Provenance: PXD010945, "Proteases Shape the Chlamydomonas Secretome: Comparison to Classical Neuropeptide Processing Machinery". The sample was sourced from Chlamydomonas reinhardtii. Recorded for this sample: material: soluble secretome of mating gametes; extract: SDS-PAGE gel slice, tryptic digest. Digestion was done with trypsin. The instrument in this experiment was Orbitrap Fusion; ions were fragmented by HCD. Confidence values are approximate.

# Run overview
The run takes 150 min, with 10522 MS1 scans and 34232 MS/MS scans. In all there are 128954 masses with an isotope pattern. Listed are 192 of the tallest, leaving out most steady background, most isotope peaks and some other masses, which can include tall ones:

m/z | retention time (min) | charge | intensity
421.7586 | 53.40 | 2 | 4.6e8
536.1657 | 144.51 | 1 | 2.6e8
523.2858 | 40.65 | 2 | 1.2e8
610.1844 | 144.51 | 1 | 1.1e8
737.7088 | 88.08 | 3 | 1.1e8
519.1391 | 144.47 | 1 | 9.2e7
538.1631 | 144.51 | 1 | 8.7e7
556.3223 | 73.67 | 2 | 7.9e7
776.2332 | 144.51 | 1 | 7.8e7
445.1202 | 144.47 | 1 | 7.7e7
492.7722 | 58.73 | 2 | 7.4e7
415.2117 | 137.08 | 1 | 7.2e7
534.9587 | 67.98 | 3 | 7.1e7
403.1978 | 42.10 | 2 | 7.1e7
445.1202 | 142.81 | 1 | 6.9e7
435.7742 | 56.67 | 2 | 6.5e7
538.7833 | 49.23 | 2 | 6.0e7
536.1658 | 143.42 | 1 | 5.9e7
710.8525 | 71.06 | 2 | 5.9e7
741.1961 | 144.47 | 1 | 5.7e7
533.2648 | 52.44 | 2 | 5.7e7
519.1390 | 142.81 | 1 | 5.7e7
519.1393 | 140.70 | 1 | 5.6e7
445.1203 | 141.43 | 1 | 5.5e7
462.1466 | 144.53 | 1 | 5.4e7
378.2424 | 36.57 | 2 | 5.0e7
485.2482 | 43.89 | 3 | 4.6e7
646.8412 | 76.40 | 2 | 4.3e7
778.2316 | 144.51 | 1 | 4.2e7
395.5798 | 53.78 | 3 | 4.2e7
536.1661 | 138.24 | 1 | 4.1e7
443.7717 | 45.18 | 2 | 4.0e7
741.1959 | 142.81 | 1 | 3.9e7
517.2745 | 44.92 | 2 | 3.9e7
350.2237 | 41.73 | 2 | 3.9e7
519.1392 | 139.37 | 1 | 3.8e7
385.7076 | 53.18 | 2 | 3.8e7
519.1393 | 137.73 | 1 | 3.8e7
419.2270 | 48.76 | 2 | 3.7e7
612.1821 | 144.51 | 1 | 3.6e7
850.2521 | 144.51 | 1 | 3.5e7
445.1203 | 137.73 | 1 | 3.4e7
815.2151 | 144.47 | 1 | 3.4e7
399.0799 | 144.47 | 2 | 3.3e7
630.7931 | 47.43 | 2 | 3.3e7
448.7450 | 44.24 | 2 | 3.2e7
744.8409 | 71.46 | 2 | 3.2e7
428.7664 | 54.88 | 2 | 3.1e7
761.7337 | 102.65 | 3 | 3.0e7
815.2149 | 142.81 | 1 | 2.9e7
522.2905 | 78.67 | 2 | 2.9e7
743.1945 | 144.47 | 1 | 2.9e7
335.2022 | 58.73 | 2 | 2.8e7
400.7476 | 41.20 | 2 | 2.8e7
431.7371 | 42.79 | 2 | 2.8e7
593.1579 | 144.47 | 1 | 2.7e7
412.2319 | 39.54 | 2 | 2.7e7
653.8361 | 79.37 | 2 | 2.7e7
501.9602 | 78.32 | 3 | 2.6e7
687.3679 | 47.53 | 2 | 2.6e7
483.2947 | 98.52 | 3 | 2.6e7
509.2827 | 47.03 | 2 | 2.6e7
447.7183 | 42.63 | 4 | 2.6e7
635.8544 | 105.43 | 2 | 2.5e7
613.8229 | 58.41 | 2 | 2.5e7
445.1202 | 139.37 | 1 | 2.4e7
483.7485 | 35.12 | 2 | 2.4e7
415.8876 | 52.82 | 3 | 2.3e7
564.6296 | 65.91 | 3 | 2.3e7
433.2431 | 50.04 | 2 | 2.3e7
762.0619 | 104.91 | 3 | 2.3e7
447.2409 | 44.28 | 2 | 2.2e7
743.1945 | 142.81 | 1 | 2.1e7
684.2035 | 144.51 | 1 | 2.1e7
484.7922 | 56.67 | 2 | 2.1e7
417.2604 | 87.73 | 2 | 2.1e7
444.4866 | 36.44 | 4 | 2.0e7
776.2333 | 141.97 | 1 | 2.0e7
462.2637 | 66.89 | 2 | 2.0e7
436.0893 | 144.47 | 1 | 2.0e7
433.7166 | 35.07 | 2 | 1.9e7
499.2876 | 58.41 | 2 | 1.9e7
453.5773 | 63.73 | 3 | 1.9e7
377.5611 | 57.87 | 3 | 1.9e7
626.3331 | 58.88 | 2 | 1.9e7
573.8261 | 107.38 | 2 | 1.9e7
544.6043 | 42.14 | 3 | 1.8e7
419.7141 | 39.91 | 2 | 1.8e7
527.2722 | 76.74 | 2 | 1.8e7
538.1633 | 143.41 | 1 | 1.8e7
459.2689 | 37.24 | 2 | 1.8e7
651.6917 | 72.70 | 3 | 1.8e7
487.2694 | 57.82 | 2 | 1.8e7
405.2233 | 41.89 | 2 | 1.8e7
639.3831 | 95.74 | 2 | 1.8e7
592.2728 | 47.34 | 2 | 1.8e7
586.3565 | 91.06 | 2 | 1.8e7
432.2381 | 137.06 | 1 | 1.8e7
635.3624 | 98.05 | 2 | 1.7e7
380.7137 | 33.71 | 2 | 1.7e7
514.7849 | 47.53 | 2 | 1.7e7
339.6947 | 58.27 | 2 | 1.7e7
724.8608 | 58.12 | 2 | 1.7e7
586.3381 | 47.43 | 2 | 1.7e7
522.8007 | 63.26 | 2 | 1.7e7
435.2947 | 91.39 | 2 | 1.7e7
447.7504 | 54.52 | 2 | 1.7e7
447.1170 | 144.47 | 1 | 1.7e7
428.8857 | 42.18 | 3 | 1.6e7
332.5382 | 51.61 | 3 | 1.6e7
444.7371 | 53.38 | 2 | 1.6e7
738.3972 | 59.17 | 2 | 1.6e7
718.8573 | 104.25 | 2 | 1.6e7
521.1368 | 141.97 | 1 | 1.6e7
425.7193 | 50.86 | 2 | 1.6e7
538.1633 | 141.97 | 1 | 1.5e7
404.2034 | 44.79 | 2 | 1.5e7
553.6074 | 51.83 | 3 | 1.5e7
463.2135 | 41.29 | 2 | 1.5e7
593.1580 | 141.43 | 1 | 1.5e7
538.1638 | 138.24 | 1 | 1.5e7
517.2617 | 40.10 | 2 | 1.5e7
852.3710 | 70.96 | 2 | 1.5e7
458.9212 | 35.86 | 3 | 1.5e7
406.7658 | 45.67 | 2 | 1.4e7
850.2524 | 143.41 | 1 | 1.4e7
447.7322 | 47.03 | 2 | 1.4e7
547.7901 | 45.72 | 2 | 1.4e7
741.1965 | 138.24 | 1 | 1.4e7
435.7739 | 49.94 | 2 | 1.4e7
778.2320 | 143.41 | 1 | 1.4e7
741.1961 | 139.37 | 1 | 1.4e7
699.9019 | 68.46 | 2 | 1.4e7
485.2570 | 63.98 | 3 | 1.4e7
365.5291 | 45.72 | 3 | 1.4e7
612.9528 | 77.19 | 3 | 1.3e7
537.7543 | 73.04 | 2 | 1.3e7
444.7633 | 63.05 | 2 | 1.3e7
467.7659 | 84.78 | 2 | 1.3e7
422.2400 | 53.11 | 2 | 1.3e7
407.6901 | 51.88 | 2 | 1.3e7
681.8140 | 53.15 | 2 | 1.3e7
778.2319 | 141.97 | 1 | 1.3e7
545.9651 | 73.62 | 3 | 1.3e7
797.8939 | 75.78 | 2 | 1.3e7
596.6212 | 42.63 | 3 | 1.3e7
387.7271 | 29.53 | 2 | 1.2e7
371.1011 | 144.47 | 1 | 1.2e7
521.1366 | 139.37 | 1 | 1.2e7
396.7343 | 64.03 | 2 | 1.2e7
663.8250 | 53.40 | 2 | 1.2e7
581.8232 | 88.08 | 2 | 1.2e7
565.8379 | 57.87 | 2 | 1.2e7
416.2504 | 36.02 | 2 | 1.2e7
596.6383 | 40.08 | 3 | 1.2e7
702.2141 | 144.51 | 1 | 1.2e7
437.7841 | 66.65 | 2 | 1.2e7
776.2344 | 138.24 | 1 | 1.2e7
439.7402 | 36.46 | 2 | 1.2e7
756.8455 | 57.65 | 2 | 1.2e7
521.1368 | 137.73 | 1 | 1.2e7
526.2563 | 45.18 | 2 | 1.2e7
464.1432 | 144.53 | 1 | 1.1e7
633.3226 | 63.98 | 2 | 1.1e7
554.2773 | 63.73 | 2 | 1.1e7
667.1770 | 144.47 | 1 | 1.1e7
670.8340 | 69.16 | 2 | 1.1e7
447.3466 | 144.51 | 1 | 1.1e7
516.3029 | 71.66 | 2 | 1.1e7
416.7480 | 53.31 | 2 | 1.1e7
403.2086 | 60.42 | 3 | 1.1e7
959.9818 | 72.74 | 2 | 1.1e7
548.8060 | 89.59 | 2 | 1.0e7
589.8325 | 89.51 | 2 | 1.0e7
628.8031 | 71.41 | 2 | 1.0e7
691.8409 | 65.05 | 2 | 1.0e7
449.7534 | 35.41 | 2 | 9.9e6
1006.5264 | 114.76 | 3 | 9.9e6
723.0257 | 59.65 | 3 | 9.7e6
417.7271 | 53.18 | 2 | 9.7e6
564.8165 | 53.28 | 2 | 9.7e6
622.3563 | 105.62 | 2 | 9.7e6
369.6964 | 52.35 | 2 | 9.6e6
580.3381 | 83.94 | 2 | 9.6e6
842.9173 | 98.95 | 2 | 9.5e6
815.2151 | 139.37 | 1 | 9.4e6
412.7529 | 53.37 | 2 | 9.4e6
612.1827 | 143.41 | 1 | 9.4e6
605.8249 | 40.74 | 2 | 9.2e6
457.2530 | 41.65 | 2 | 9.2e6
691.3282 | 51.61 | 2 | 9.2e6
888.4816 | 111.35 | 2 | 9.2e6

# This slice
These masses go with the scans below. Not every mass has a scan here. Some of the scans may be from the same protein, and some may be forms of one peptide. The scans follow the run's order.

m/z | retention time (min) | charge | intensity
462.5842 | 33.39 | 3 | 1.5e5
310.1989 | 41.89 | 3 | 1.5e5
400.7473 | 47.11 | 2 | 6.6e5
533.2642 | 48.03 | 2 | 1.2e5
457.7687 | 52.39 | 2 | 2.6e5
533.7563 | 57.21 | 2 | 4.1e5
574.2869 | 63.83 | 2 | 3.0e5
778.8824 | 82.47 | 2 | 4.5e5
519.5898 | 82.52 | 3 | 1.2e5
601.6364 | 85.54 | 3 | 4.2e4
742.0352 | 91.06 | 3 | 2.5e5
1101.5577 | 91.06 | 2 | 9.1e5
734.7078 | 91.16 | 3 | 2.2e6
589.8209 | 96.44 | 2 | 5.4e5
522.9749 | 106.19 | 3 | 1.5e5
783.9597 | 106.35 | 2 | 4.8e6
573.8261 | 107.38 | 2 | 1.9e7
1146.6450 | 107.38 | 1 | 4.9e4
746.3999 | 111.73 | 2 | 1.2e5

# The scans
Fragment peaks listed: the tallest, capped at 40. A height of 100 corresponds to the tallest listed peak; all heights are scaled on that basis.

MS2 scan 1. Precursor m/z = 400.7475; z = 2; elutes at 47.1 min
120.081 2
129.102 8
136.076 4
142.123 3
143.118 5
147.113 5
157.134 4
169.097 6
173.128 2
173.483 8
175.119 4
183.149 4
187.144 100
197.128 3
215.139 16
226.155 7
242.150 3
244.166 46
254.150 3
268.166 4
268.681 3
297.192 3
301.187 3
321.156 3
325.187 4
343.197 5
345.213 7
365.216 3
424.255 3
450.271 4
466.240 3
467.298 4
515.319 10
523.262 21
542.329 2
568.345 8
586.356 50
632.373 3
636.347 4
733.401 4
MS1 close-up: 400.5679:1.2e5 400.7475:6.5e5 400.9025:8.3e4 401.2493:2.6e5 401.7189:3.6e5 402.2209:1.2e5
Shortlist:
1. TLAGLTPK (0.99)
Protein: Phosphoglycerate kinase, chloroplastic (P41758)
Labelled peaks: 187.14 is a2, 586.36 is y6, 244.17 is y2, 215.14 is b2, 515.32 is y5, 129.10 is y1-H2O, 568.35 is y6-H2O, 226.16 is y2-H2O, 345.21 is y3, 343.20 is b4, 147.11 is y1, 268.17 is b3-H2O, 325.19 is b4-H2O, 197.13 is b2-H2O, 242.15 is internal LAG

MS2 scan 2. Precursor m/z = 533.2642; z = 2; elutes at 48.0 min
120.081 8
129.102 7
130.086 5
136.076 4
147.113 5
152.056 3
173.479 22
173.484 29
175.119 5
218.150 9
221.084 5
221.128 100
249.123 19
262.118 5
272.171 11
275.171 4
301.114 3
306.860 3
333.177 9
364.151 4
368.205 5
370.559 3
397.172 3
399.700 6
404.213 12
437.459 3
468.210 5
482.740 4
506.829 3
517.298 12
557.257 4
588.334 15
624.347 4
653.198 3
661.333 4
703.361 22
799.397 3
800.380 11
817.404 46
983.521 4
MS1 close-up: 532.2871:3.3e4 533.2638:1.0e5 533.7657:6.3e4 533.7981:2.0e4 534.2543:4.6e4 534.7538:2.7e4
Shortlist:
1. TFNDALADAK (0.99)
Protein: Phosphoglycerate kinase, chloroplastic (P41758)
Labelled peaks: 221.13 is a2, 817.40 is y8, 703.36 is y7, 249.12 is b2, 588.33 is y6, 404.21 is y4, 517.30 is y5, 800.38 is y8-NH3, 218.15 is y2, 333.18 is y3, 120.08 is imm(F), 129.10 is y1-H2O, 147.11 is y1, 130.09 is y1-NH3, 262.12 is internal FN, 482.74 is y9++, 799.40 is y8-H2O, 301.11 is internal NDA

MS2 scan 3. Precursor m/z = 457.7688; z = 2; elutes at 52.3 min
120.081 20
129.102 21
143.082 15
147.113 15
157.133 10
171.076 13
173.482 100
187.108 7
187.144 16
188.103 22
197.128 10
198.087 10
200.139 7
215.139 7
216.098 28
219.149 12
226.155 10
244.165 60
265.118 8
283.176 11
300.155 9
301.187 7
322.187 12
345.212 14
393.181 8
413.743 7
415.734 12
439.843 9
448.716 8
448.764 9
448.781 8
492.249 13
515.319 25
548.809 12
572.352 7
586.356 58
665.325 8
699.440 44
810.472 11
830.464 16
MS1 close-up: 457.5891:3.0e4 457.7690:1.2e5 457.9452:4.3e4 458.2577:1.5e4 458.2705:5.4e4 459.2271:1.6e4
Relative to scan 1, the neutral mass is about 114.04 Da heavier. Recurring here: scan 1's y1, y2, y3, y5 and y6.
Shortlist:
1. NTLAGLTPK (0.99)
Protein: Phosphoglycerate kinase, chloroplastic (P41758)
Labelled peaks: 244.17 is y2, 586.36 is y6, 699.44 is y7, 216.10 is b2, 515.32 is y5, 188.10 is a2, 129.10 is y1-H2O, 187.14 is internal TL-CO, 147.11 is y1, 345.21 is y3, 197.13 is internal TL-H2O, 198.09 is b2-H2O, 226.16 is y2-H2O, 448.76 is precursor-H2O++, 215.14 is internal TL, 301.19 is a3

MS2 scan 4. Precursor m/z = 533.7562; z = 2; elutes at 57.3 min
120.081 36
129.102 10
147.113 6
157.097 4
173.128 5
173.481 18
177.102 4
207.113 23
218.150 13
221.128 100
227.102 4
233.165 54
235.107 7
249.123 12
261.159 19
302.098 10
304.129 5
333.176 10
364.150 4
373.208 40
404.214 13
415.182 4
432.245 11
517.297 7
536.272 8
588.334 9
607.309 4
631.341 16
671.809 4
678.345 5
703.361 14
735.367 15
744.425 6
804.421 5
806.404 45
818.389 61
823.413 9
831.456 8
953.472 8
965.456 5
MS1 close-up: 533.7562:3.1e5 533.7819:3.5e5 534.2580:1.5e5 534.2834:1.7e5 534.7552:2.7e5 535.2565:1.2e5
Against scan 2, the neutral mass is about 0.98 Da heavier. Shared peaks include scan 2's b2, y1, y2, y3, y4, y5, y6 and y7. Moved by the same mass: that scan's y8 to 818.39.
Shortlist:
1. TFN[+0.9840]DALADAK (0.99)
Protein: Phosphoglycerate kinase, chloroplastic (P41758)
Labelled peaks: 221.13 is a2, 818.39 is y8, 120.08 is imm(F), 703.36 is y7, 218.15 is y2, 404.21 is y4, 249.12 is b2, 333.18 is y3, 302.10 is internal N[+0.9840]DA, 129.10 is y1-H2O, 588.33 is y6, 517.30 is y5, 147.11 is y1, 965.46 is y9, 364.15 is b3, 415.18 is internal N[+0.9840]DAL

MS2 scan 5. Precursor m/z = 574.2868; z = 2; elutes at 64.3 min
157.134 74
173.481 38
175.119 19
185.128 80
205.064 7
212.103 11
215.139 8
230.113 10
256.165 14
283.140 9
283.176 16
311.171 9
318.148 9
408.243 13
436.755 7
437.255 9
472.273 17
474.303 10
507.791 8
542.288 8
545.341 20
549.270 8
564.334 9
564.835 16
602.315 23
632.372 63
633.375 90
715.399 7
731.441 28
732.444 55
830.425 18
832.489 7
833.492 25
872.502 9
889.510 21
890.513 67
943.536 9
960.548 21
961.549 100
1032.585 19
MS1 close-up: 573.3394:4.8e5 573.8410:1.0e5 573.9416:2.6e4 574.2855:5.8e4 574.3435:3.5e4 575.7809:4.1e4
Shortlist:
1. M[+15.9949]GLDIGPDSVK (0.80)
Protein: Phosphoglycerate kinase, chloroplastic (P41758), if the peptide is right
Labelled peaks: 602.32 is y6, 830.43 is y8, 318.15 is b3, 542.29 is precursor-CH4SO++, 205.06 is b2, 715.40 is y7

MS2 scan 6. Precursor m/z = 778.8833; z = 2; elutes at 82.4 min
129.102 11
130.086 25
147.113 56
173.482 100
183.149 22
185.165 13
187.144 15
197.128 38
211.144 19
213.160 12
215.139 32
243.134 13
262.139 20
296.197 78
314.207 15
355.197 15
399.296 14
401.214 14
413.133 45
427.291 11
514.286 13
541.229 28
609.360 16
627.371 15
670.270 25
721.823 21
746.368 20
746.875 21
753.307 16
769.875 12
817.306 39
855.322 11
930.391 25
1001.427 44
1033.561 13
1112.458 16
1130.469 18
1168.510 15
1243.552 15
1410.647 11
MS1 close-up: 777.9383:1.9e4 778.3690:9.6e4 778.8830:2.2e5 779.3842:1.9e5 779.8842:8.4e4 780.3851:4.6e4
Shortlist:
1. ITVIEALM[+15.9949]EKC[+47.9847]DK (0.90)
Protein: Phosphoglycerate kinase, chloroplastic (P41758)
Labelled peaks: 296.20 is b3-H2O, 147.11 is y1, 413.13 is y3, 1001.43 is y8, 817.31 is y6, 197.13 is b2-H2O, 215.14 is b2, 541.23 is y4, 130.09 is y1-NH3, 930.39 is y7, 670.27 is y5, 262.14 is y2, 1130.47 is y9, 609.36 is b6-H2O, 753.31 is y6-CH4SO, 1112.46 is y9-H2O, 187.14 is a2, 314.21 is b3, 627.37 is b6, 1243.55 is y10, 399.30 is a4, 185.17 is internal VI-CO, 243.13 is internal IE, 769.88 is precursor-H2O++, 213.16 is internal VI, 1410.65 is b12, 129.10 is y1-H2O, 427.29 is b4

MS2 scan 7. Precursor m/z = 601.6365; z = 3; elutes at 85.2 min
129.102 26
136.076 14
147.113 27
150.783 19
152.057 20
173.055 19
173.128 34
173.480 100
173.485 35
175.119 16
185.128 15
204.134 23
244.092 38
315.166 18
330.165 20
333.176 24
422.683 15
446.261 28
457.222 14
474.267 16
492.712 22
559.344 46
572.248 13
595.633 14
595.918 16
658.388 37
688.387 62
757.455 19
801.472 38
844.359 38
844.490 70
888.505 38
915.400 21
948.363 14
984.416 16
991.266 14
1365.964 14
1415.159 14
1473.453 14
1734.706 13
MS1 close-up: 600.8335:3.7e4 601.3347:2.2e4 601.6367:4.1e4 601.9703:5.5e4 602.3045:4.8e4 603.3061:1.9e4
Shortlist:
1. M[+15.9949]SHISTGGGASLELLEGK (0.99)
Protein: Phosphoglycerate kinase, chloroplastic (P41758)
Labelled peaks: 688.39 is y6, 559.34 is y5, 801.47 is y7, 888.51 is y8, 844.36 is b9, 446.26 is y4, 147.11 is y1, 129.10 is y1-H2O, 333.18 is y3, 204.13 is y2, 492.71 is b11-H2O++, 915.40 is b10, 330.17 is internal SLE, 315.17 is y3-H2O, 984.42 is b11-H2O, 422.68 is b9++, 595.63 is precursor-H2O+++, 572.25 is b5

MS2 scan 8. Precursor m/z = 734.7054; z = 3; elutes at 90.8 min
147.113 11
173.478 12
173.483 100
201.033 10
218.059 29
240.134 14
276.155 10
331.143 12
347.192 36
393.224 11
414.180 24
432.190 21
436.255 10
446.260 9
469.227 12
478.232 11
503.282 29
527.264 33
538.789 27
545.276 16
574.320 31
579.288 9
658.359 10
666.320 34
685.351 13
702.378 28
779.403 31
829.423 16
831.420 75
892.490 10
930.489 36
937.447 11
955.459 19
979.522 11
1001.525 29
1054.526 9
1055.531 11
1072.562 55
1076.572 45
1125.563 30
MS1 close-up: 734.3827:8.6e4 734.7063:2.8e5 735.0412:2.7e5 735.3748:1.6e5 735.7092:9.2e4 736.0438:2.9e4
Shortlist:
1. GC[+57.0215]ITIIGGGDSVAAVEQAGVAEK (0.99)
Protein: Phosphoglycerate kinase, chloroplastic (P41758)
Labelled peaks: 831.42 is y8, 1072.56 is y11, 347.19 is y3, 930.49 is y9, 527.26 is b5-H2O, 574.32 is y6, 1001.53 is y10, 218.06 is b2, 503.28 is y5, 702.38 is y7, 414.18 is b4-H2O, 432.19 is b4, 545.28 is b5, 829.42 is b9, 685.35 is y7-NH3, 331.14 is b3, 1055.53 is y11-NH3, 147.11 is y1, 658.36 is b6, 276.16 is y2, 446.26 is y4
Probably mixed in: SAGQDRPAATVAPSILSADFAR (3+), giving 393.22 is y3, 579.29 is y5, 666.32 is y6, 779.40 is y7, 892.49 is y8, 955.46 is b10, 979.52 is y9, 1054.53 is b11, 1076.57 is y10, 1125.56 is b12

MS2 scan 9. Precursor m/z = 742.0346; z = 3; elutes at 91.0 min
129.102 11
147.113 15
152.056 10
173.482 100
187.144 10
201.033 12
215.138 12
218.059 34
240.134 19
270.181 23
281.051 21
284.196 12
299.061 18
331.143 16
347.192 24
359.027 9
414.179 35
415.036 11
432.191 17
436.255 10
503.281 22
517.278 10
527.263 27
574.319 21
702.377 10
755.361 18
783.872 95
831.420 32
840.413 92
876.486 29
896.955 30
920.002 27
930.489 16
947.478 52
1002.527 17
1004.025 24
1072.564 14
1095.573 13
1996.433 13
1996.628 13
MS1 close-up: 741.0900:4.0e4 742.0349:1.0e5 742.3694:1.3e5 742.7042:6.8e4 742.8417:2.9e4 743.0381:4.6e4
Relative to scan 8, the neutral mass is about 21.99 Da heavier. Shared peaks include scan 8's y1, y3, y5, y6, y7, y8, y9 and y11.
Shortlist:
1. GC[+57.0215]ITIIGGGDSVAAVEQAGVAEK with a sodium ion in place of a proton (+21.982 Da); the site is not settled (0.90)
Protein: Phosphoglycerate kinase, chloroplastic (P41758)
Labelled peaks: 783.87 is y17++, 840.41 is y18++, 947.48 is y20++, 414.18 is b4-H2O, 218.06 is b2, 831.42 is y8, 896.96 is y19++, 527.26 is b5-H2O, 347.19 is y3, 1004.03 is y21++, 503.28 is y5, 574.32 is y6, 755.36 is y16++, 432.19 is b4, 331.14 is b3, 930.49 is y9, 147.11 is y1, 1072.56 is y11, 284.20 is internal IIG, 215.14 is internal IT, 129.10 is y1-H2O, 702.38 is y7, 187.14 is internal IT-CO

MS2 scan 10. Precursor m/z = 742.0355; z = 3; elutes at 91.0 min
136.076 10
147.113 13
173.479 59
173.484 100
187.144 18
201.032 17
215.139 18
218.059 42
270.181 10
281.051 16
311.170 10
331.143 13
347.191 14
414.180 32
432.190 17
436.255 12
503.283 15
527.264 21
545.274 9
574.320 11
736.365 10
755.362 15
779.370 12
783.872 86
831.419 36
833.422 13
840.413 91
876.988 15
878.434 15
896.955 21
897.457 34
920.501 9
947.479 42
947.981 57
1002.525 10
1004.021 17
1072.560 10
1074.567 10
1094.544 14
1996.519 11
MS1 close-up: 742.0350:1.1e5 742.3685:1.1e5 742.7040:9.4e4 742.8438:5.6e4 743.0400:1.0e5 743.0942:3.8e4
Same precursor as scan 9 and at about the same time. Shared peaks include scan 9's y8, y11, y16++, y17++, y18++, y19++, y20++ and y21++.
Shortlist:
1. GC[+57.0215]ITIIGGGDSVAAVEQAGVAEK with a sodium ion in place of a proton (+21.982 Da) (unlocalised) (0.90)
Protein: Phosphoglycerate kinase, chloroplastic (P41758)
Labelled peaks: 840.41 is y18++, 783.87 is y17++, 947.98 is y20++ iso1, 947.48 is y20++, 218.06 is b2, 831.42 is y8, 897.46 is y19++ iso1, 414.18 is b4-H2O, 527.26 is b5-H2O, 896.96 is y19++, 187.14 is internal IT-CO, 215.14 is internal IT, 432.19 is b4, 1004.02 is y21++, 503.28 is y5, 755.36 is y16++, 347.19 is y3, 147.11 is y1, 331.14 is b3, 574.32 is y6, 1072.56 is y11, 736.37 is precursor-NH3+++, 545.27 is b5

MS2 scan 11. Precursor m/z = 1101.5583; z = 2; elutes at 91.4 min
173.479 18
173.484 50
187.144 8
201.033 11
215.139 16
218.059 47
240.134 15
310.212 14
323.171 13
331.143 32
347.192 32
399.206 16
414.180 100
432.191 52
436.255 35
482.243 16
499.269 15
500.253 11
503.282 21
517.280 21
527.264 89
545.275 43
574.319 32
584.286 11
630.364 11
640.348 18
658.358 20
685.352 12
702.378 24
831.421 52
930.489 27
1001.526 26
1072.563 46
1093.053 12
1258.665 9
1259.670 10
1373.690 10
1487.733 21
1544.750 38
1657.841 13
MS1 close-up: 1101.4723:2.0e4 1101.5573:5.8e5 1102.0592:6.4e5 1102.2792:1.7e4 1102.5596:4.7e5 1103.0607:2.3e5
Same neutral mass as scan 8, in a different charge state. Shared peaks include scan 8's y3, y5, y6, y7, y8, y9, y10 and y11.
Shortlist:
1. GC[+57.0215]ITIIGGGDSVAAVEQAGVAEK (0.99)
Protein: Phosphoglycerate kinase, chloroplastic (P41758)
Labelled peaks: 414.18 is b4-H2O, 527.26 is b5-H2O, 432.19 is b4, 831.42 is y8, 218.06 is b2, 1072.56 is y11, 545.28 is b5, 1544.75 is y17, 331.14 is b3, 574.32 is y6, 347.19 is y3, 930.49 is y9, 1001.53 is y10, 702.38 is y7, 503.28 is y5, 517.28 is a5, 1487.73 is y16, 658.36 is b6, 640.35 is b6-H2O, 215.14 is internal IT, 1657.84 is y18, 685.35 is y7-NH3, 1093.05 is precursor-NH3++, 630.36 is a6, 1259.67 is y13 iso1, 1373.69 is y14, 1258.67 is y13, 187.14 is internal IT-CO

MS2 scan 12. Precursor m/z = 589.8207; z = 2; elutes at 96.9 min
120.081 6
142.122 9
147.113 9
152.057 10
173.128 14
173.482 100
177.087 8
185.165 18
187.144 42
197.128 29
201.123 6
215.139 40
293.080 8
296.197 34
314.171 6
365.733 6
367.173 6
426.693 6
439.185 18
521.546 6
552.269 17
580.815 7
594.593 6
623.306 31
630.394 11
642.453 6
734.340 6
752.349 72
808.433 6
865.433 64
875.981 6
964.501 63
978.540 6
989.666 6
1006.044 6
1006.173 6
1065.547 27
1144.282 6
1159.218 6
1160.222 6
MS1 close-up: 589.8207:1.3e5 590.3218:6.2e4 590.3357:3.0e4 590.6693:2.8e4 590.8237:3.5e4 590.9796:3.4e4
Relative to scan 6, this peptide measures about 378.13 Da lighter. Shared peaks include scan 6's b2 and y1. Shifted by that mass: that scan's y6 to 439.19 (y3 here), y7 to 552.27 (y4 here), y8 to 623.31 (y5 here), y9 to 752.35 (y6 here), y10 to 865.43 (y7 here).
Shortlist:
1. ITVIEALM[+31.9898]EK (0.90)
Protein: Phosphoglycerate kinase, chloroplastic (P41758)
Labelled peaks: 752.35 is y6, 865.43 is y7, 964.50 is y8, 187.14 is a2, 215.14 is b2, 296.20 is b3-H2O, 623.31 is y5, 197.13 is b2-H2O, 1065.55 is y9, 439.19 is y3, 552.27 is y4, 173.13 is internal TV-CO, 147.11 is y1, 293.08 is internal M[+31.9898]E, 580.82 is precursor-H2O++, 201.12 is internal TV, 734.34 is y6-H2O, 314.17 is internal IEA

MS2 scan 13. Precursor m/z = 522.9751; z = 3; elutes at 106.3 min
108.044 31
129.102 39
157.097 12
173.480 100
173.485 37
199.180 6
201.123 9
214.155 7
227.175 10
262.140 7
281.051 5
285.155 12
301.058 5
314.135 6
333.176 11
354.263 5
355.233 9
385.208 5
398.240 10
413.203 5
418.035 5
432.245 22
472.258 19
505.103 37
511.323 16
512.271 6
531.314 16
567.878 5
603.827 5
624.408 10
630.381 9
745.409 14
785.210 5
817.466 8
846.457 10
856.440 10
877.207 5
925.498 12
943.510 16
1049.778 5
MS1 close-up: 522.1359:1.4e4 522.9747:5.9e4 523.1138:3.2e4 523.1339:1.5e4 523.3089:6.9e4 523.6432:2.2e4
Shortlist:
1. GVQLLLPTDVVVADK (0.99)
Protein: Phosphoglycerate kinase, chloroplastic (P41758)
Labelled peaks: 129.10 is a2, 432.25 is y4, 472.26 is y9++, 531.31 is y5, 943.51 is y9, 511.32 is b5, 745.41 is y7, 157.10 is b2, 285.16 is b3, 925.50 is y9-H2O, 333.18 is y3, 624.41 is b6, 846.46 is y8, 398.24 is b4, 227.18 is internal LL, 355.23 is internal QLL, 630.38 is y6, 262.14 is y2, 512.27 is internal PTDVV, 314.14 is internal PTD, 199.18 is internal LL-CO, 385.21 is internal VVAD, 413.20 is internal PTDV

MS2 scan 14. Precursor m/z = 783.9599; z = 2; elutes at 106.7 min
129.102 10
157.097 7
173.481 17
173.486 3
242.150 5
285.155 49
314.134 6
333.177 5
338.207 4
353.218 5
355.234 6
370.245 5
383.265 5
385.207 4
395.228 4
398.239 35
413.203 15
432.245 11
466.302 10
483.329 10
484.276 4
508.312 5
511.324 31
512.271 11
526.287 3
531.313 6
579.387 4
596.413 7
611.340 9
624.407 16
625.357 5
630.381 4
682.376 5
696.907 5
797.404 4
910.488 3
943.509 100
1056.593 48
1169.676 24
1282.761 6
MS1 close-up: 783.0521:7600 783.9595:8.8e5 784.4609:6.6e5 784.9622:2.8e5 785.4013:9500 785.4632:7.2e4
The same neutral mass as scan 13, in a different charge state and at about the same time. The peaks in common include that scan's b4, b5, b6, y3, y4, y5, y6 and y9.
Shortlist:
1. GVQLLLPTDVVVADK (0.99)
Protein: Phosphoglycerate kinase, chloroplastic (P41758)
Labelled peaks: 943.51 is y9, 285.16 is b3, 1056.59 is y10, 398.24 is b4, 511.32 is b5, 1169.68 is y11, 624.41 is b6, 413.20 is internal PTDV, 512.27 is internal PTDVV, 432.25 is y4, 129.10 is a2, 483.33 is a5, 611.34 is internal PTDVVV, 157.10 is b2, 596.41 is a6, 314.13 is internal PTD, 1282.76 is y12, 531.31 is y5, 355.23 is internal QLL, 242.15 is internal QL, 333.18 is y3, 370.25 is a4, 696.91 is y13-H2O++, 630.38 is y6, 385.21 is internal VVAD

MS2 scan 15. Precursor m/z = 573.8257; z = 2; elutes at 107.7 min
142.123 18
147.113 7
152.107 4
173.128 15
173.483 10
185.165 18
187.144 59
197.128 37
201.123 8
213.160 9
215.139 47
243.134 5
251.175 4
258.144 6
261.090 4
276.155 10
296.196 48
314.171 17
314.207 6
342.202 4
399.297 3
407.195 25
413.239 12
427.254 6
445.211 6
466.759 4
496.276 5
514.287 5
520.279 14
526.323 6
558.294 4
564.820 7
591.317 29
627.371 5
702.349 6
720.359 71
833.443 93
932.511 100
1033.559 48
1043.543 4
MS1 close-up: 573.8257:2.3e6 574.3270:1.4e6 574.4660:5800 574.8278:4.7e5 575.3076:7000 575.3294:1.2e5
Relative to scan 12, this peptide measures about 31.99 Da lighter. Recurring here: that scan's b2 and y1. Shifted by that mass: that scan's y3 to 407.20, y4 to 520.28, y5 to 591.32, y6 to 720.36, y7 to 833.44.
Shortlist:
1. ITVIEALMEK (0.99)
Protein: Phosphoglycerate kinase, chloroplastic (P41758)
Labelled peaks: 932.51 is y8, 833.44 is y7, 720.36 is y6, 187.14 is a2, 296.20 is b3-H2O, 1033.56 is y9, 215.14 is b2, 197.13 is b2-H2O, 591.32 is y5, 407.20 is y3, 185.17 is internal VI-CO, 314.17 is internal IEA, 173.13 is internal TV-CO, 520.28 is y4, 413.24 is internal VIEA, 276.16 is y2, 213.16 is internal VI, 201.12 is internal TV, 564.82 is precursor-H2O++, 147.11 is y1, 702.35 is y6-H2O, 258.14 is y2-H2O, 445.21 is internal EALM, 314.21 is b3, 427.25 is internal IEAL, 627.37 is b6, 243.13 is internal IE, 342.20 is internal VIE, 466.76 is y8++, 261.09 is internal ME

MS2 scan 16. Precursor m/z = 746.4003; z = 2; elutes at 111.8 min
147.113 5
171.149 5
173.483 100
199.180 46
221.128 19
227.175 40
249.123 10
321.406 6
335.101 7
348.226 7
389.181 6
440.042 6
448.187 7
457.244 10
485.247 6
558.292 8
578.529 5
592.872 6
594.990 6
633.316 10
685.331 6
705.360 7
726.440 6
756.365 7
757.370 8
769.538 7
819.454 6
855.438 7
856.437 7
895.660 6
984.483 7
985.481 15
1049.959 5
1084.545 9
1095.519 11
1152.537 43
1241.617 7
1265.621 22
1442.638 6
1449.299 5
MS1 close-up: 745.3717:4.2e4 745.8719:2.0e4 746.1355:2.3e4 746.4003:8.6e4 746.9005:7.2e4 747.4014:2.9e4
Shortlist:
1. IIIGGGM[+31.9898]IFTFYK (0.85)
Protein: Phosphoglycerate kinase, chloroplastic (P41758)
Labelled peaks: 199.18 is a2, 1152.54 is y10, 227.18 is b2, 1265.62 is y11, 1095.52 is y9, 633.32 is y11++, 457.24 is y3, 558.29 is y4, 335.10 is internal GGGM[+31.9898], 705.36 is y5, 147.11 is y1

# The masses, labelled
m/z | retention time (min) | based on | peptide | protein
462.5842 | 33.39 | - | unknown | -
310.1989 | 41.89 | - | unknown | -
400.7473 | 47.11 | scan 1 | TLAGLTPK | Phosphoglycerate kinase, chloroplastic (P41758)
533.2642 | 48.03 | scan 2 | TFNDALADAK | Phosphoglycerate kinase, chloroplastic (P41758)
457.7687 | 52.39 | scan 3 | NTLAGLTPK | Phosphoglycerate kinase, chloroplastic (P41758)
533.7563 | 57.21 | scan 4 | TFN[+0.9840]DALADAK | Phosphoglycerate kinase, chloroplastic (P41758)
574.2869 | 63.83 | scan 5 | M[+15.9949]GLDIGPDSVK (uncertain) | Phosphoglycerate kinase, chloroplastic (P41758), if the peptide is right
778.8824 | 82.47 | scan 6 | ITVIEALM[+15.9949]EKC[+47.9847]DK | Phosphoglycerate kinase, chloroplastic (P41758)
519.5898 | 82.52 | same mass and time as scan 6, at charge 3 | ITVIEALM[+15.9949]EKC[+47.9847]DK | Phosphoglycerate kinase, chloroplastic (P41758)
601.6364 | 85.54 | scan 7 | M[+15.9949]SHISTGGGASLELLEGK | Phosphoglycerate kinase, chloroplastic (P41758)
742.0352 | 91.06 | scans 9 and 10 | GC[+57.0215]ITIIGGGDSVAAVEQAGVAEK with a sodium ion in place of a proton (+21.982 Da) (unlocalised) | Phosphoglycerate kinase, chloroplastic (P41758)
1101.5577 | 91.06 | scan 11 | GC[+57.0215]ITIIGGGDSVAAVEQAGVAEK | Phosphoglycerate kinase, chloroplastic (P41758)
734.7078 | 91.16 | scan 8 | GC[+57.0215]ITIIGGGDSVAAVEQAGVAEK | Phosphoglycerate kinase, chloroplastic (P41758)
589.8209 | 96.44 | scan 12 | ITVIEALM[+31.9898]EK | Phosphoglycerate kinase, chloroplastic (P41758)
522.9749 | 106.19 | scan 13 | GVQLLLPTDVVVADK | Phosphoglycerate kinase, chloroplastic (P41758)
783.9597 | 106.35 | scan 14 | GVQLLLPTDVVVADK | Phosphoglycerate kinase, chloroplastic (P41758)
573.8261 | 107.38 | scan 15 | ITVIEALMEK | Phosphoglycerate kinase, chloroplastic (P41758)
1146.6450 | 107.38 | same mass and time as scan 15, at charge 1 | ITVIEALMEK | Phosphoglycerate kinase, chloroplastic (P41758)
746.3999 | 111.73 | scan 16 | IIIGGGM[+31.9898]IFTFYK | Phosphoglycerate kinase, chloroplastic (P41758)

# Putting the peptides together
- Scans 1, 2, 3, 4, 6, 7, 8, 9, 10, 11, 12, 13, 14, 15 and 16: 9 peptides of Phosphoglycerate kinase, chloroplastic (P41758). These scans cover residues 267-292, 322-336, 367-376 and 401-450 of its 461 residues. Scan 5 may belong here too.